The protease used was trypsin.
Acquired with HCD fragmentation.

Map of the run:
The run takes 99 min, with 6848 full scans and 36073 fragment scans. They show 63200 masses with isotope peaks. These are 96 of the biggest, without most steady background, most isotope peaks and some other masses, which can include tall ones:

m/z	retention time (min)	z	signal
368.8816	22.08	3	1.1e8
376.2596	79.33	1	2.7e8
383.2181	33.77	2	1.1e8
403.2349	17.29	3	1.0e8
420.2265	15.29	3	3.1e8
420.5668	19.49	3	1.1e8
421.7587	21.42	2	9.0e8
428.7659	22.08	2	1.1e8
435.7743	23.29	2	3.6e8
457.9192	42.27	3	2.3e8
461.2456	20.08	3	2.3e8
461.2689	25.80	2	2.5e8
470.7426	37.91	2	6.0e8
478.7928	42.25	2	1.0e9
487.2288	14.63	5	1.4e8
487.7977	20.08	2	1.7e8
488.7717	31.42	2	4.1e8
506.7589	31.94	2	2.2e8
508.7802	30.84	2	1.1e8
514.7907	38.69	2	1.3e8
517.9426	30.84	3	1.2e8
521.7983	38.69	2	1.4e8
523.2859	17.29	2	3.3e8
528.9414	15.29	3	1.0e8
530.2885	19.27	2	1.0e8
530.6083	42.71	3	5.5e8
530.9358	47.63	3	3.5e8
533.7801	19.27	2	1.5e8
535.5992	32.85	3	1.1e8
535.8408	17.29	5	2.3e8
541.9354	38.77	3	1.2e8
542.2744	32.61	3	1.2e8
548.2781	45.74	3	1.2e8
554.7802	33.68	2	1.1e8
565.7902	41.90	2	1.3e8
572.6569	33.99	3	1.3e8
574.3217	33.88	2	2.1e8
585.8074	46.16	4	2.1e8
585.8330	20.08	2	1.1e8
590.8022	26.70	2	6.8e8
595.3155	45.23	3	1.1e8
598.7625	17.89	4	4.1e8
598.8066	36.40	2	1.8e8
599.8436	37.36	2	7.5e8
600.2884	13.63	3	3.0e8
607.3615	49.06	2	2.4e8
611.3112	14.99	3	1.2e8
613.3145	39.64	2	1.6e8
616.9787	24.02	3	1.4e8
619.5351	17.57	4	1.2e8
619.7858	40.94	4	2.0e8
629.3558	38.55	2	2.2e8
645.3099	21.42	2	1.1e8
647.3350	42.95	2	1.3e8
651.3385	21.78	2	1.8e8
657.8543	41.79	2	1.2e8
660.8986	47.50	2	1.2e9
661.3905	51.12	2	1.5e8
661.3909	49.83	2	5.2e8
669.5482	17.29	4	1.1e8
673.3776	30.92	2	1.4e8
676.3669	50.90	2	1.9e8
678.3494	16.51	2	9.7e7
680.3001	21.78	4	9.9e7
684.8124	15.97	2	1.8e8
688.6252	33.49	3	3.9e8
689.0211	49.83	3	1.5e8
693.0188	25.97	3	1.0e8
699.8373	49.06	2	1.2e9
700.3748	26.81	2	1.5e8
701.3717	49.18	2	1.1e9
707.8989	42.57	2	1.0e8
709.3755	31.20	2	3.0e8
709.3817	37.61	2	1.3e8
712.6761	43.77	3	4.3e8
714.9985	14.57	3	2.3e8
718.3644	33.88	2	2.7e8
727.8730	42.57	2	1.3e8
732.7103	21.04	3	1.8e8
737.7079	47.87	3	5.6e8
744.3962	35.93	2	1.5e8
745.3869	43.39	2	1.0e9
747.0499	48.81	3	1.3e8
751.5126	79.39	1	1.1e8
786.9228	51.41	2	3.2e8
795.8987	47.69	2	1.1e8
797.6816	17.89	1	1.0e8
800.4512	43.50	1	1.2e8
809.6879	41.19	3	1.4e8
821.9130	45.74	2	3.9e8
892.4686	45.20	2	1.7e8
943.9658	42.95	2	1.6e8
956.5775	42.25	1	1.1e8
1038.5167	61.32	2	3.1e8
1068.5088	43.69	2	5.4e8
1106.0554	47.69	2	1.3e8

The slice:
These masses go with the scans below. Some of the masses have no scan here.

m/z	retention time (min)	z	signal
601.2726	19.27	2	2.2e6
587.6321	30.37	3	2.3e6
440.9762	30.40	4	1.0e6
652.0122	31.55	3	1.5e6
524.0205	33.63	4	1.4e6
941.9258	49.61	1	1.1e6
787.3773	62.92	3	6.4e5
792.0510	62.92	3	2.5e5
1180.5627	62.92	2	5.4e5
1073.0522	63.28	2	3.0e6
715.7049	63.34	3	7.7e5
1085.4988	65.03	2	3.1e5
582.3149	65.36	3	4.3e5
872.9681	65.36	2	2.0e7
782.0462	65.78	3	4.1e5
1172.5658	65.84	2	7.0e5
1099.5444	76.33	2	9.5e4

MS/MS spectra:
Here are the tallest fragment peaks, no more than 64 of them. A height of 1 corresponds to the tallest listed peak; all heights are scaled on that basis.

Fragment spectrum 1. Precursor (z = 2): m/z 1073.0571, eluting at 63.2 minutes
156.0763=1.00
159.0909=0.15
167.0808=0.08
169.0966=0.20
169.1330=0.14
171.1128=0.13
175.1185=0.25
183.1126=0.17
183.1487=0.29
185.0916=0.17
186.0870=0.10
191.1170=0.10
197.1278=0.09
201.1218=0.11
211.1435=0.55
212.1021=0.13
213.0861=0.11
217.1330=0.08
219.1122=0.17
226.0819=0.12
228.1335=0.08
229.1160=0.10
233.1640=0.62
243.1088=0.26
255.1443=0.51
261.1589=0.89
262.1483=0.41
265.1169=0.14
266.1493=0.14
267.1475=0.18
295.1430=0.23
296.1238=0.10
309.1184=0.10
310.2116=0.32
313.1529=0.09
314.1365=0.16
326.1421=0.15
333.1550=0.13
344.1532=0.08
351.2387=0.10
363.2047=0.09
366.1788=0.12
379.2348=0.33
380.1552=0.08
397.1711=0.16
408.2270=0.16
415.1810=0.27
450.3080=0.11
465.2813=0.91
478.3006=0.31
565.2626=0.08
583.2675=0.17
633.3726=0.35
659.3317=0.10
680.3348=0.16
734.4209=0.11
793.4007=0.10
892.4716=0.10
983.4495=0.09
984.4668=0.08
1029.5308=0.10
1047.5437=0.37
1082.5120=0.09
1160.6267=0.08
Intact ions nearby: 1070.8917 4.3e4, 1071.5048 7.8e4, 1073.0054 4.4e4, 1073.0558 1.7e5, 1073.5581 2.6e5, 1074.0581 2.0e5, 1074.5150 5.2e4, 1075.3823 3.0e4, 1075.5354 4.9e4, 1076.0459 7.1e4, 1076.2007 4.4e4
Peptide candidates:
  IFFANQTYLPSETPAPLVH [99%]
Explained peaks: 156.0763 y1, 465.2813 y4, 261.1589 b2, 233.1640 a2, 255.1443 y2, 1047.5437 y10, 633.3726 y6, 379.2348 int PAPL, 310.2116 int PLV, 478.3006 int PAPLV, 415.1810 int PSET, 583.2675 int PSETPA, 408.2270 b3, 314.1365 int PSE, 326.1421 int NQT-H2O, 266.1493 int PAP, 333.1550 int FAN, 366.1788 int FFA, 734.4209 y7, 296.1238 int PSE-H2O, 1029.5308 y10-H2O, 1160.6267 y11, 344.1532 int NQT

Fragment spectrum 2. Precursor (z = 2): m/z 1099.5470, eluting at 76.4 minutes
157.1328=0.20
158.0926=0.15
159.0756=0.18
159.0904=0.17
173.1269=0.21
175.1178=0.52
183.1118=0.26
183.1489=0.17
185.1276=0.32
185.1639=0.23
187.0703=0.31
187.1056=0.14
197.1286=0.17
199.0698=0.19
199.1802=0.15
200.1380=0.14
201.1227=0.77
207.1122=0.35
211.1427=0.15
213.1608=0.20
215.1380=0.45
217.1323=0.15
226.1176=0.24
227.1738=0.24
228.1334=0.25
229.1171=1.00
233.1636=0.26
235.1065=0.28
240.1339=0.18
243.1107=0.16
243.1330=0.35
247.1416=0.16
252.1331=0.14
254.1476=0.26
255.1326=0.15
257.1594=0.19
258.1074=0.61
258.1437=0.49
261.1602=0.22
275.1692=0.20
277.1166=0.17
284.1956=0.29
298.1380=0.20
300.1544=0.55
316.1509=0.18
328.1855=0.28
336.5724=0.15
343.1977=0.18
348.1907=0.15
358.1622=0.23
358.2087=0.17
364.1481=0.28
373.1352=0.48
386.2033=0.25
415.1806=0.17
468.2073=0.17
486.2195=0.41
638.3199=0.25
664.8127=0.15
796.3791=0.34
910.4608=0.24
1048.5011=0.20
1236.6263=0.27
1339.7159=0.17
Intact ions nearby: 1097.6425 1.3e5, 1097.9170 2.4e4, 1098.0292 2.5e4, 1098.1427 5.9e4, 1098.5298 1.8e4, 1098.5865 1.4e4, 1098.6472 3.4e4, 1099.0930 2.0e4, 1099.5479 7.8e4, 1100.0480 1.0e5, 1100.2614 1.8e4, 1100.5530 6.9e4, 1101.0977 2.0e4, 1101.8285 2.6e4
Peptide candidates:
  IDAADLESFLVDISASFEQK [85%]
Explained peaks: 229.1171 b2, 201.1227 a2, 258.1074 int DAA, 300.1544 b3, 258.1437 y2-NH3, 373.1352 int DAAD, 486.2195 b5, 796.3791 y7, 364.1481 int ESF, 328.1855 int LVD, 1236.6263 y11, 638.3199 y5, 386.2033 y3-H2O, 358.1622 int DLE, 298.1380 int DIS-H2O, 275.1692 y2, 257.1594 y2-H2O, 316.1509 int DIS, 468.2073 b5-H2O, 348.1907 int SFL

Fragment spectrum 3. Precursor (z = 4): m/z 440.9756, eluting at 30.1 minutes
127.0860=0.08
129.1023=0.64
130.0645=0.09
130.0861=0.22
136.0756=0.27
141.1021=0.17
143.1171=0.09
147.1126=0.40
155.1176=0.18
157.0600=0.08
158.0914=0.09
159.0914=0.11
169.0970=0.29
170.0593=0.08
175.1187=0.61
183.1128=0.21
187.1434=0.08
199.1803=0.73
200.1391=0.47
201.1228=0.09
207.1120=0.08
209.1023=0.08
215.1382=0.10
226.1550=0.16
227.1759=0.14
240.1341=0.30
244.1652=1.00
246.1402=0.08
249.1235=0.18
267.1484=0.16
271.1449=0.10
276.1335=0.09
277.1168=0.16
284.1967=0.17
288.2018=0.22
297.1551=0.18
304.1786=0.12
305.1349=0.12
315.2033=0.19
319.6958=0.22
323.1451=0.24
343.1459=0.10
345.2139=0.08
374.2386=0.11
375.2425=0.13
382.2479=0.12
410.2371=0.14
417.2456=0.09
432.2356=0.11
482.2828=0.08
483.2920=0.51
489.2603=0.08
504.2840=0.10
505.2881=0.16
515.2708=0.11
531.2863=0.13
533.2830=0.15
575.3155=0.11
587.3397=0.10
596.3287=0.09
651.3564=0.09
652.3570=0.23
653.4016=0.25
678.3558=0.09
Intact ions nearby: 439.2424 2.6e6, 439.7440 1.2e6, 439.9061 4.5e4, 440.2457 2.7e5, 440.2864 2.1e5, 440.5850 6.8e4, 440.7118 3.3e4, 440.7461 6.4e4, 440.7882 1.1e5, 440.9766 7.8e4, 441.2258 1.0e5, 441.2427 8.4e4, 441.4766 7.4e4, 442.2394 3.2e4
Peptide candidates:
  RFQTLFENENGHIR [90%]
Explained peaks: 175.1187 y1, 288.2018 y2, 505.2881 a4, 267.1484 b4^2, 533.2830 b4, 304.1786 b2, 432.2356 b3, 515.2708 b4-H2O, 158.0914 y1-NH3, 596.3287 y5, 482.2828 y4

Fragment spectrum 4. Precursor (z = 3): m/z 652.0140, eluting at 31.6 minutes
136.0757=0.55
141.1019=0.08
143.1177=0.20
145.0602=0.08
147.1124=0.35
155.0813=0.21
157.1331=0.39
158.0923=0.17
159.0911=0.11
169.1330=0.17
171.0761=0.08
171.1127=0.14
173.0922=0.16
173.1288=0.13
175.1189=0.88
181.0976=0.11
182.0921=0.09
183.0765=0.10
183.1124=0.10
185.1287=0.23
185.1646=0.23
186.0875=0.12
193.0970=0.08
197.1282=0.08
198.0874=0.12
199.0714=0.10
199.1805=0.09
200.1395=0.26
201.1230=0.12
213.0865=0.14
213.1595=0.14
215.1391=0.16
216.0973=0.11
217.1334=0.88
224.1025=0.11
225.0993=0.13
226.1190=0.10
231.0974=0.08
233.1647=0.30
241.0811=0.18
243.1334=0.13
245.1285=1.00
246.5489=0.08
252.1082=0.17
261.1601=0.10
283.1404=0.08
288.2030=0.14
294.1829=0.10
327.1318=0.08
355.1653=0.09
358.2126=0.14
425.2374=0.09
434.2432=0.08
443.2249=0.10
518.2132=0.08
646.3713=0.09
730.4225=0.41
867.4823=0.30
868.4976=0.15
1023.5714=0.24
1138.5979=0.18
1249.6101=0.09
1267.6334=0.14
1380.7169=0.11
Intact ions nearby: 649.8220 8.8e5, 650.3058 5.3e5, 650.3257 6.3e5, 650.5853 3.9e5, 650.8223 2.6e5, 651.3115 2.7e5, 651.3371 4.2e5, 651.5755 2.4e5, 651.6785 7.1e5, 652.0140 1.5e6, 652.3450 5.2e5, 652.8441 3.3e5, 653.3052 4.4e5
Peptide candidates:
  EAKPFIEDGVHSQNLIR at M+1 [99%]
Explained peaks: 175.1189 y1, 730.4225 y6, 867.4823 y7, 1023.5714 y9, 1138.5979 y10, 158.0923 y1-NH3, 173.0922 a2, 358.2126 int PFI, 288.2030 y2, 1267.6334 y11, 1380.7169 y12, 443.2249 int SQNL, 183.0765 b2-H2O, 425.2374 y7-H2O^2, 434.2432 y7^2

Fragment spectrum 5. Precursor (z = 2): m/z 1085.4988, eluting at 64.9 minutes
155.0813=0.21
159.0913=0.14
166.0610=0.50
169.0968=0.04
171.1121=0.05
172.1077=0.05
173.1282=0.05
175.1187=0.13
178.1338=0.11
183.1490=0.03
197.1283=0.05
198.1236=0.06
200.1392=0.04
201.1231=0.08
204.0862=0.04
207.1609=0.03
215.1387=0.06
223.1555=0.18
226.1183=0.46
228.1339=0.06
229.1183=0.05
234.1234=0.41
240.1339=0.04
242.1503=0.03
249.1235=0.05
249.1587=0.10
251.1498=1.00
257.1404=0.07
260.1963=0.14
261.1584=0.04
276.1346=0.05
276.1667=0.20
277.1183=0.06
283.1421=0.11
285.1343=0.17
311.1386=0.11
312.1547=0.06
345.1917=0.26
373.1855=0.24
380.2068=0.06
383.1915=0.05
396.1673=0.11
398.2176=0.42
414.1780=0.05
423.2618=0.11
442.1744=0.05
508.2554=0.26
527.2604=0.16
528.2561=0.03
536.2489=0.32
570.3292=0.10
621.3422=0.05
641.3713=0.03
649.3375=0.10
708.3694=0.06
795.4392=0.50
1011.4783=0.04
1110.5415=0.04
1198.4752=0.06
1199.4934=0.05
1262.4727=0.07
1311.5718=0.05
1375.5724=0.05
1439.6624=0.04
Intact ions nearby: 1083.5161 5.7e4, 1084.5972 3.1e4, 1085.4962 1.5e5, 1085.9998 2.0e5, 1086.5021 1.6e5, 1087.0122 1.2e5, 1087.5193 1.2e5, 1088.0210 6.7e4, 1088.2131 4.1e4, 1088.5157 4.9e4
Peptide candidates:
  IHFEWDDDM[Oxidation]GIPGAFYIK [99%]
Explained peaks: 251.1498 b2, 795.4392 y7, 226.1183 int PGA, 398.2176 b3, 536.2489 int PGAFY, 373.1855 int PGAF, 223.1555 a2, 527.2604 b4, 260.1963 y2, 159.0913 imm. W, 396.1673 int HFE-H2O, 423.2618 y3, 649.3375 int PGAFYI, 570.3292 y4, 1262.4727 b10, 1198.4752 b10-CH4SO, 380.2068 b3-H2O, 414.1780 int HFE, 276.1346 int GAF, 1375.5724 b11, 1439.6624 y13-H2O, 641.3713 y5

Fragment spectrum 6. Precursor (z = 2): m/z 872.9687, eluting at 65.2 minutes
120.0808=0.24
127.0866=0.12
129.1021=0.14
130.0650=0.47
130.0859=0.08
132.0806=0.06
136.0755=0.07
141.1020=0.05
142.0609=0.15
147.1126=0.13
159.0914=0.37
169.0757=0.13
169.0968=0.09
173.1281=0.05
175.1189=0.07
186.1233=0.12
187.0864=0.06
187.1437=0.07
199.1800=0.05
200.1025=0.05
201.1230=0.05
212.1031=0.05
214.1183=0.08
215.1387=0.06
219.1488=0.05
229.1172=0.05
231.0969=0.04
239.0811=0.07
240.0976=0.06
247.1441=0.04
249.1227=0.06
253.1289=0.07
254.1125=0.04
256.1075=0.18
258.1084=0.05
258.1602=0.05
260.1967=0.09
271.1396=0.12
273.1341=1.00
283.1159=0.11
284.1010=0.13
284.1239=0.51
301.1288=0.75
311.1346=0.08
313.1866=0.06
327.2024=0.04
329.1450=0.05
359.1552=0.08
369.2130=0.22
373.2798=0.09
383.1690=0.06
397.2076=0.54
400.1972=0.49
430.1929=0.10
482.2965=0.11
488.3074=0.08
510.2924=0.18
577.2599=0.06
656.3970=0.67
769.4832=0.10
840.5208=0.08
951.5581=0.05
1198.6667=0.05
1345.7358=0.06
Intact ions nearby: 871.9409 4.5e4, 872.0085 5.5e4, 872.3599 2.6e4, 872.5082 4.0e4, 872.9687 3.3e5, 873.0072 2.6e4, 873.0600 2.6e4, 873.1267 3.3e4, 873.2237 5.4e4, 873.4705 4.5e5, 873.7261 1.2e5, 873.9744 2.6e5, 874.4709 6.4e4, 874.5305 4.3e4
Peptide candidates:
  NWVFTEQALPADLIK [99%]
Explained peaks: 273.1341 a2, 301.1288 b2, 656.3970 y6, 397.2076 int LPAD, 284.1239 int PAD, 400.1972 b3, 159.0914 imm. W, 120.0808 imm. F, 510.2924 int PADLI, 129.1021 y1-H2O, 284.1010 b2-NH3, 147.1126 y1, 283.1159 b2-H2O, 769.4832 y7, 430.1929 int TEQA, 169.0968 int PA, 260.1967 y2, 373.2798 y3, 359.1552 int TEQ, 840.5208 y8, 311.1346 int EQA-H2O, 488.3074 y4, 130.0859 y1-NH3, 240.0976 int EQ-H2O, 1345.7358 y12, 383.1690 b3-NH3, 313.1866 int QAL, 249.1227 int FT, 219.1488 int VF-CO, 229.1172 int DL, 141.1020 int PA-CO, 1198.6667 y11, 200.1025 int QA, 951.5581 y9-NH3, 201.1230 int DL-CO, 329.1450 int EQA, 258.1084 int EQ, 231.0969 int TE, 247.1441 int VF

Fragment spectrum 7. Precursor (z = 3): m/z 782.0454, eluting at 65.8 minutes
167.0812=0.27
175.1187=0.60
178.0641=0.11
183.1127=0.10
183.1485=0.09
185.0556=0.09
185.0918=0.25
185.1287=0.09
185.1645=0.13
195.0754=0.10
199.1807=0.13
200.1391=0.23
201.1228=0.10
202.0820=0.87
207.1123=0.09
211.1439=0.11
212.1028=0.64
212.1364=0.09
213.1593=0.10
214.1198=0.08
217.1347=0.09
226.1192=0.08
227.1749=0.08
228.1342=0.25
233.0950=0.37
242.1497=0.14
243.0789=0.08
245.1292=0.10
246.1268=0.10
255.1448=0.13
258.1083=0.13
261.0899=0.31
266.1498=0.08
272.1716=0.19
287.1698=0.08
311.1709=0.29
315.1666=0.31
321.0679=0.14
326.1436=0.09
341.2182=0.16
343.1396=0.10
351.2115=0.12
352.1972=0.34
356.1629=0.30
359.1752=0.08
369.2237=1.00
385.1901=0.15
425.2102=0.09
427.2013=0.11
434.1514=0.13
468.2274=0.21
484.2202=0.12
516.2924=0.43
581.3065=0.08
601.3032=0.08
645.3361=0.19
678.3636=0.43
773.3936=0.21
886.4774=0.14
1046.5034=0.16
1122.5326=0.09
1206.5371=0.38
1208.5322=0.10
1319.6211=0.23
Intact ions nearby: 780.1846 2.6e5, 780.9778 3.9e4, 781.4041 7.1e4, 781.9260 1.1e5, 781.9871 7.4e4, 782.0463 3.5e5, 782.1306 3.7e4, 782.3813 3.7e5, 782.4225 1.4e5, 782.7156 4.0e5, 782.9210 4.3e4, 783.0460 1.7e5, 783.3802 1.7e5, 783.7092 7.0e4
Peptide candidates:
  EMLAGVNPNVIC[Carbamidomethyl]C[Carbamidomethyl]LQEFPPR [99%]
Explained peaks: 369.2237 y3, 212.1028 int NP, 175.1187 y1, 516.2924 y4, 1206.5371 y9, 233.0950 a2, 352.1972 y3-NH3, 261.0899 b2, 356.1629 b3-H2O, 311.1709 int VNP, 228.1342 int AGV, 1319.6211 y10, 773.3936 y6, 272.1716 y2, 645.3361 y5, 341.2182 int LAGV, 1046.5034 y8, 242.1497 int LQ, 321.0679 int C[Carbamidomethyl]C[Carbamidomethyl], 886.4774 y7, 258.1083 int QE, 255.1448 y2-NH3, 434.1514 int IC[Carbamidomethyl]C[Carbamidomethyl], 185.1645 int VI-CO, 484.2202 b5-H2O, 351.2115 y3-H2O, 427.2013 b4-H2O, 213.1593 int VI, 245.1292 int ML, 217.1347 int ML-CO, 185.1287 int LA, 326.1436 int NPN, 243.0789 b2-H2O, 601.3032 b6, 214.1198 int VN

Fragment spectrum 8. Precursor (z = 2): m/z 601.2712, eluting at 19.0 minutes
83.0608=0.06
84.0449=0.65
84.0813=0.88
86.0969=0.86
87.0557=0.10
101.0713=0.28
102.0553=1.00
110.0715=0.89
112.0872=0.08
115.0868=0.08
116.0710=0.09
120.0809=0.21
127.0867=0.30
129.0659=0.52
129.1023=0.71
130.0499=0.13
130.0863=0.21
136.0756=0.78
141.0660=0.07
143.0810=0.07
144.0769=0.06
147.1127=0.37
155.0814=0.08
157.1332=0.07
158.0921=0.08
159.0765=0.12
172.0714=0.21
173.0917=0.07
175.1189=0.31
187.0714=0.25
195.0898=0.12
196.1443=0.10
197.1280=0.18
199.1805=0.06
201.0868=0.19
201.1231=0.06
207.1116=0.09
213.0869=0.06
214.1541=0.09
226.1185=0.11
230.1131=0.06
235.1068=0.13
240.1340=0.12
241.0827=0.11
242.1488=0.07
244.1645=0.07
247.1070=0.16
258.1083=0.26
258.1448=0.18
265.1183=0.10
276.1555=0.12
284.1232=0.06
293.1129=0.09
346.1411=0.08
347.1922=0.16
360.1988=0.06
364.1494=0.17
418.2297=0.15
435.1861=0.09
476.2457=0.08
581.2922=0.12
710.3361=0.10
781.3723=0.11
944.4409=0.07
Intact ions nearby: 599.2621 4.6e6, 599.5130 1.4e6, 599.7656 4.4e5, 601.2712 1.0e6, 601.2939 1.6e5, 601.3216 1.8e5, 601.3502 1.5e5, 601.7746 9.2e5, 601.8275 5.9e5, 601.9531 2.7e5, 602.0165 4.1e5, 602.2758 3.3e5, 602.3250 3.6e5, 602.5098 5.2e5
Peptide candidates:
  AGEYAEYAAEK [99%]
Explained peaks: 102.0553 imm. E, 84.0813 imm. K-NH3, 136.0756 imm. Y, 129.1023 y1-H2O, 84.0449 imm. E-H2O, 129.0659 b2, 147.1127 y1, 101.0713 a2, 258.1083 b3, 130.0863 y1-NH3, 258.1448 y2-H2O, 364.1494 int EYA, 347.1922 y3, 418.2297 y4, 276.1555 y2, 581.2922 y5, 781.3723 y7, 710.3361 y6, 435.1861 int AEYA, 346.1411 int EYA-H2O, 944.4409 y8, 230.1131 a3

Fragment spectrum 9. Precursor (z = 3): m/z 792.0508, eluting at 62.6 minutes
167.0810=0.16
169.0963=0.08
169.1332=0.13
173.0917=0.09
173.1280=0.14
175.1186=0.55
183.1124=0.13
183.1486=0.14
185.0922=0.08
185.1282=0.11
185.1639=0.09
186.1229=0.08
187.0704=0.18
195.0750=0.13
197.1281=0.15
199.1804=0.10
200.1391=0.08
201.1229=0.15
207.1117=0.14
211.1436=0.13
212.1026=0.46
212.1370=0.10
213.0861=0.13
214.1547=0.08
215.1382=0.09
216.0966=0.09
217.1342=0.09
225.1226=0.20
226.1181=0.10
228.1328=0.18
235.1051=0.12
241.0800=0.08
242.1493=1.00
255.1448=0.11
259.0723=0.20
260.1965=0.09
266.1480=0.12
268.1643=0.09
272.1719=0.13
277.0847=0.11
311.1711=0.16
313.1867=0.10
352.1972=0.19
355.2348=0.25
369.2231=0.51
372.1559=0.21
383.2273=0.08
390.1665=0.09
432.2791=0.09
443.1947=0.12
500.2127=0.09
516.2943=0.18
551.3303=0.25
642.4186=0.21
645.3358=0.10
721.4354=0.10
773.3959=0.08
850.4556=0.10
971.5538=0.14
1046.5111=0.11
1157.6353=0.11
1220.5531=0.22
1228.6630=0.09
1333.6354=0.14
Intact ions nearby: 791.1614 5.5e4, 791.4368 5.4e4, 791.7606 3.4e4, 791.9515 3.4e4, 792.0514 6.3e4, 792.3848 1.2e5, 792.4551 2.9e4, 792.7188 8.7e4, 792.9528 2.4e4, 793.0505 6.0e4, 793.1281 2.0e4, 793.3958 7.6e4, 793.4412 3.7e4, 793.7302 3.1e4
Against scan 7, this peptide measures about 30.02 Da heavier. Shared peaks include scan 7's y1, y2, y3, y4, y5, y6 and y8.
Peptide candidates:
  EM[Oxidation]LAGVNPNVIC[Propionamide]C[Carbamidomethyl]LQEFPPR [90%]
Explained peaks: 242.1493 int LAG, 175.1186 y1, 369.2231 y3, 1220.5531 y9, 372.1559 b3-H2O, 259.0723 b2-H2O, 352.1972 y3-NH3, 516.2943 y4, 228.1328 int AGV, 311.1711 int VNP, 1333.6354 y10, 213.0861 b2-CH4SO, 272.1719 y2, 443.1947 b4-H2O, 255.1448 y2-NH3, 1046.5111 y8, 277.0847 b2, 645.3358 y5, 500.2127 b5-H2O, 390.1665 b3, 773.3959 y6

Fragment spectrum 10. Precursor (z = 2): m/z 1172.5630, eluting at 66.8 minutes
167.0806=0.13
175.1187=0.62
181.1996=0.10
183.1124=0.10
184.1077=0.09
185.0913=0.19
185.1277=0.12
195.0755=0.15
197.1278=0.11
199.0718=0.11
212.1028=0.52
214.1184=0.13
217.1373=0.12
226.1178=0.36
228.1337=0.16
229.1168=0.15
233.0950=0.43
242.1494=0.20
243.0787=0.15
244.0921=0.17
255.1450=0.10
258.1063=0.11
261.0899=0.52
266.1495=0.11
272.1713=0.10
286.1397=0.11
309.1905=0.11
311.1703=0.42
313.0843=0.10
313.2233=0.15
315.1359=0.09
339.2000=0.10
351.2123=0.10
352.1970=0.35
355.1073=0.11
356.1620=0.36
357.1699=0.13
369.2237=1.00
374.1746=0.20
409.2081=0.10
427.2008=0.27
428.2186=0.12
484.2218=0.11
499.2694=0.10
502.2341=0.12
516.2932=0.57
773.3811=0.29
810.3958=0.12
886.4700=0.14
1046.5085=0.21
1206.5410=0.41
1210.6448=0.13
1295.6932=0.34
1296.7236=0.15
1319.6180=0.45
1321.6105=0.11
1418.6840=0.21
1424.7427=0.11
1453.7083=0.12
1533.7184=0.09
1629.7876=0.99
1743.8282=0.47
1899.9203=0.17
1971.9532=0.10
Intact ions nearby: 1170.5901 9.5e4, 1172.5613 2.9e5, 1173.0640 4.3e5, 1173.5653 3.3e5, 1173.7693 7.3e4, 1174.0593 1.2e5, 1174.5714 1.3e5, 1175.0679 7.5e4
Same neutral mass as scan 7, at another charge. Recurring here: that scan's y1, y2, y3, y4, y7, y8, y9 and y10.
Peptide candidates:
  EMLAGVNPNVIC[Carbamidomethyl]C[Carbamidomethyl]LQEFPPR [99%]
Explained peaks: 369.2237 y3, 1629.7876 y13, 175.1187 y1, 516.2932 y4, 212.1028 int NP, 261.0899 b2, 1743.8282 y14, 1319.6180 y10, 233.0950 a2, 311.1703 int VNP, 1206.5410 y9, 356.1620 b3-H2O, 352.1970 y3-NH3, 427.2008 b4-H2O, 1046.5085 y8, 1418.6840 y11, 242.1494 int LQ, 374.1746 b3, 1899.9203 y16, 228.1337 int AGV, 243.0787 b2-H2O, 886.4700 y7, 214.1184 int VN, 502.2341 b5, 185.1277 int LA, 258.1063 int QE, 484.2218 b5-H2O, 272.1713 y2, 255.1450 y2-NH3, 351.2123 y3-H2O, 499.2694 y4-NH3, 184.1077 int NP-CO

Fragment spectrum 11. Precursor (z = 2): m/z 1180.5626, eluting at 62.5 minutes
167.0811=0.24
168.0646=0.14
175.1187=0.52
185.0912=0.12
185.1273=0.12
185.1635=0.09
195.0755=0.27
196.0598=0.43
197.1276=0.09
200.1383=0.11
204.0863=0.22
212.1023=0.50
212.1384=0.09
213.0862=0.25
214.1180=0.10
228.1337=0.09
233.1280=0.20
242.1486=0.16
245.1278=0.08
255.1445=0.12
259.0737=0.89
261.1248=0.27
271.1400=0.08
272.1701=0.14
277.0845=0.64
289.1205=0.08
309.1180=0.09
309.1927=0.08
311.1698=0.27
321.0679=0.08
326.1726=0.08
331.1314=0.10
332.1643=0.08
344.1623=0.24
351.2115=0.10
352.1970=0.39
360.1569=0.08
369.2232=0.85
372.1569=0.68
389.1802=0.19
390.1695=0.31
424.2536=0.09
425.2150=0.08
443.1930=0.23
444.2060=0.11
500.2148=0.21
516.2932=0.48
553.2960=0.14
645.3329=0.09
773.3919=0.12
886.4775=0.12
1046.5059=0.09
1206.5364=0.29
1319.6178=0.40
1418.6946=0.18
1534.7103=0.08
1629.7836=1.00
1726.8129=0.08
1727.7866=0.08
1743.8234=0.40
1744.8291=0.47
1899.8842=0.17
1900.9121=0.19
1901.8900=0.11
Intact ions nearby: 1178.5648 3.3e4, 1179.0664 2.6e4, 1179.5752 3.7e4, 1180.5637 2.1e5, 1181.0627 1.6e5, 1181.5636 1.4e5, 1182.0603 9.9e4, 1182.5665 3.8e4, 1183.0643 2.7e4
Against scan 9, this peptide measures about 14.02 Da lighter. The peaks in common include scan 9's b3, y1, y2, y3, y4, y5, y6 and y8. Shifted by that mass: that scan's y9 to 1206.5364, y10 to 1319.6178.
Peptide candidates:
  EM[Oxidation]LAGVNPNVIC[Carbamidomethyl]C[Carbamidomethyl]LQEFPPR [99%]
Explained peaks: 1629.7836 y13, 259.0737 b2-H2O, 369.2232 y3, 372.1569 b3-H2O, 277.0845 b2, 175.1187 y1, 212.1023 int NP, 516.2932 y4, 1744.8291 y14+i, 1743.8234 y14, 1319.6178 y10, 352.1970 y3-NH3, 390.1695 b3, 1206.5364 y9, 261.1248 int M[Oxidation]L, 311.1698 int VNP, 213.0862 b2-CH4SO, 443.1930 b4-H2O, 500.2148 b5-H2O, 1418.6946 y11, 242.1486 int LQ, 272.1701 y2, 553.2960 b6-CH4SO, 773.3919 y6, 185.1273 int LA, 886.4775 y7, 255.1445 y2-NH3, 214.1180 int VN, 351.2115 y3-H2O, 424.2536 int PNVI, 1046.5059 y8, 645.3329 y5, 228.1337 int AGV, 425.2150 int VNPN, 321.0679 int C[Carbamidomethyl]C[Carbamidomethyl], 271.1400 int GVN, 1726.8129 y14-NH3, 326.1726 b3-CH4SO, 332.1643 int M[Oxidation]LA, 245.1278 int FP

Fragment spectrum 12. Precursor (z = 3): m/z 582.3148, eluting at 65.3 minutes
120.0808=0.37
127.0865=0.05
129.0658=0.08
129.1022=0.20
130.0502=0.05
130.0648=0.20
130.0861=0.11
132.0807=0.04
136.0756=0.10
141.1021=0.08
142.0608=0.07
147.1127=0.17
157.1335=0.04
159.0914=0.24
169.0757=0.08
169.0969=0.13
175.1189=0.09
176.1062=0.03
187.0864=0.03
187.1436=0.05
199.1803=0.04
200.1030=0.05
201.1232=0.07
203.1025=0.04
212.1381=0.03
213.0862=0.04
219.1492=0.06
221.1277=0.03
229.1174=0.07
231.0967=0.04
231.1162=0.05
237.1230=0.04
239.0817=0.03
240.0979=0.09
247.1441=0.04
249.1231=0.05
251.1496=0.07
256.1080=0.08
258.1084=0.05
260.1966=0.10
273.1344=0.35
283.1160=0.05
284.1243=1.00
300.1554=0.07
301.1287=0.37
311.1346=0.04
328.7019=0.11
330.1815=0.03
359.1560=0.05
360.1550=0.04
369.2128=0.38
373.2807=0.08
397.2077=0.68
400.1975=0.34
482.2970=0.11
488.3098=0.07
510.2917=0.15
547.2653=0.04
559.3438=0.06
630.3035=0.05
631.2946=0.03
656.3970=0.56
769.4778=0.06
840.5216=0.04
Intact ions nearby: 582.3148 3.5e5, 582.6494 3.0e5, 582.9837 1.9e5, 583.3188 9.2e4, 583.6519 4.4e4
Same neutral mass as scan 6, in a different charge state and at about the same time. Recurring here: that scan's b3, y1, y2, y3, y4, y6, y7 and y8.
Peptide candidates:
  NWVFTEQALPADLIK [99%]
Explained peaks: 284.1243 int PAD, 397.2077 int LPAD, 656.3970 y6, 120.0808 imm. F, 301.1287 b2, 273.1344 a2, 400.1975 b3, 159.0914 imm. W, 129.1022 y1-H2O, 147.1127 y1, 510.2917 int PADLI, 169.0969 int PA, 130.0861 y1-NH3, 328.7019 y6^2, 260.1966 y2, 240.0979 int EQ-H2O, 141.1021 int PA-CO, 373.2807 y3, 488.3098 y4, 201.1232 int DL-CO, 229.1174 int DL, 300.1554 int ADL, 559.3438 y5, 219.1492 int VF-CO, 769.4778 y7, 249.1231 int FT, 200.1030 int QA, 187.1436 y3^2, 258.1084 int EQ, 283.1160 b2-H2O, 359.1560 int TEQ, 630.3035 b5-H2O, 547.2653 b4, 840.5216 y8, 247.1441 int VF, 203.1025 int TE-CO, 231.0967 int TE, 213.0862 int TE-H2O, 221.1277 int FT-CO

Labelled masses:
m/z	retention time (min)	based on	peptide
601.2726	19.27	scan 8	AGEYAEYAAEK
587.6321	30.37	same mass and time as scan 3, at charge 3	RFQTLFENENGHIR
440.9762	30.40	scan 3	RFQTLFENENGHIR
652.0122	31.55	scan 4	EAKPFIEDGVHSQNLIR at M+1
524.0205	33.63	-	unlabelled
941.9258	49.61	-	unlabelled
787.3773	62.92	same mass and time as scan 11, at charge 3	EM[Oxidation]LAGVNPNVIC[Carbamidomethyl]C[Carbamidomethyl]LQEFPPR
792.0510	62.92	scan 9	EM[Oxidation]LAGVNPNVIC[Propionamide]C[Carbamidomethyl]LQEFPPR
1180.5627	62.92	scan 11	EM[Oxidation]LAGVNPNVIC[Carbamidomethyl]C[Carbamidomethyl]LQEFPPR
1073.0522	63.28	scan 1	IFFANQTYLPSETPAPLVH
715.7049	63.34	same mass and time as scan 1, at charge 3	IFFANQTYLPSETPAPLVH
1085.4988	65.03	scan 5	IHFEWDDDM[Oxidation]GIPGAFYIK
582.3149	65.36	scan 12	NWVFTEQALPADLIK
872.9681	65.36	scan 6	NWVFTEQALPADLIK
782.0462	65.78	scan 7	EMLAGVNPNVIC[Carbamidomethyl]C[Carbamidomethyl]LQEFPPR
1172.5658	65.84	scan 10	EMLAGVNPNVIC[Carbamidomethyl]C[Carbamidomethyl]LQEFPPR
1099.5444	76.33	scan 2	IDAADLESFLVDISASFEQK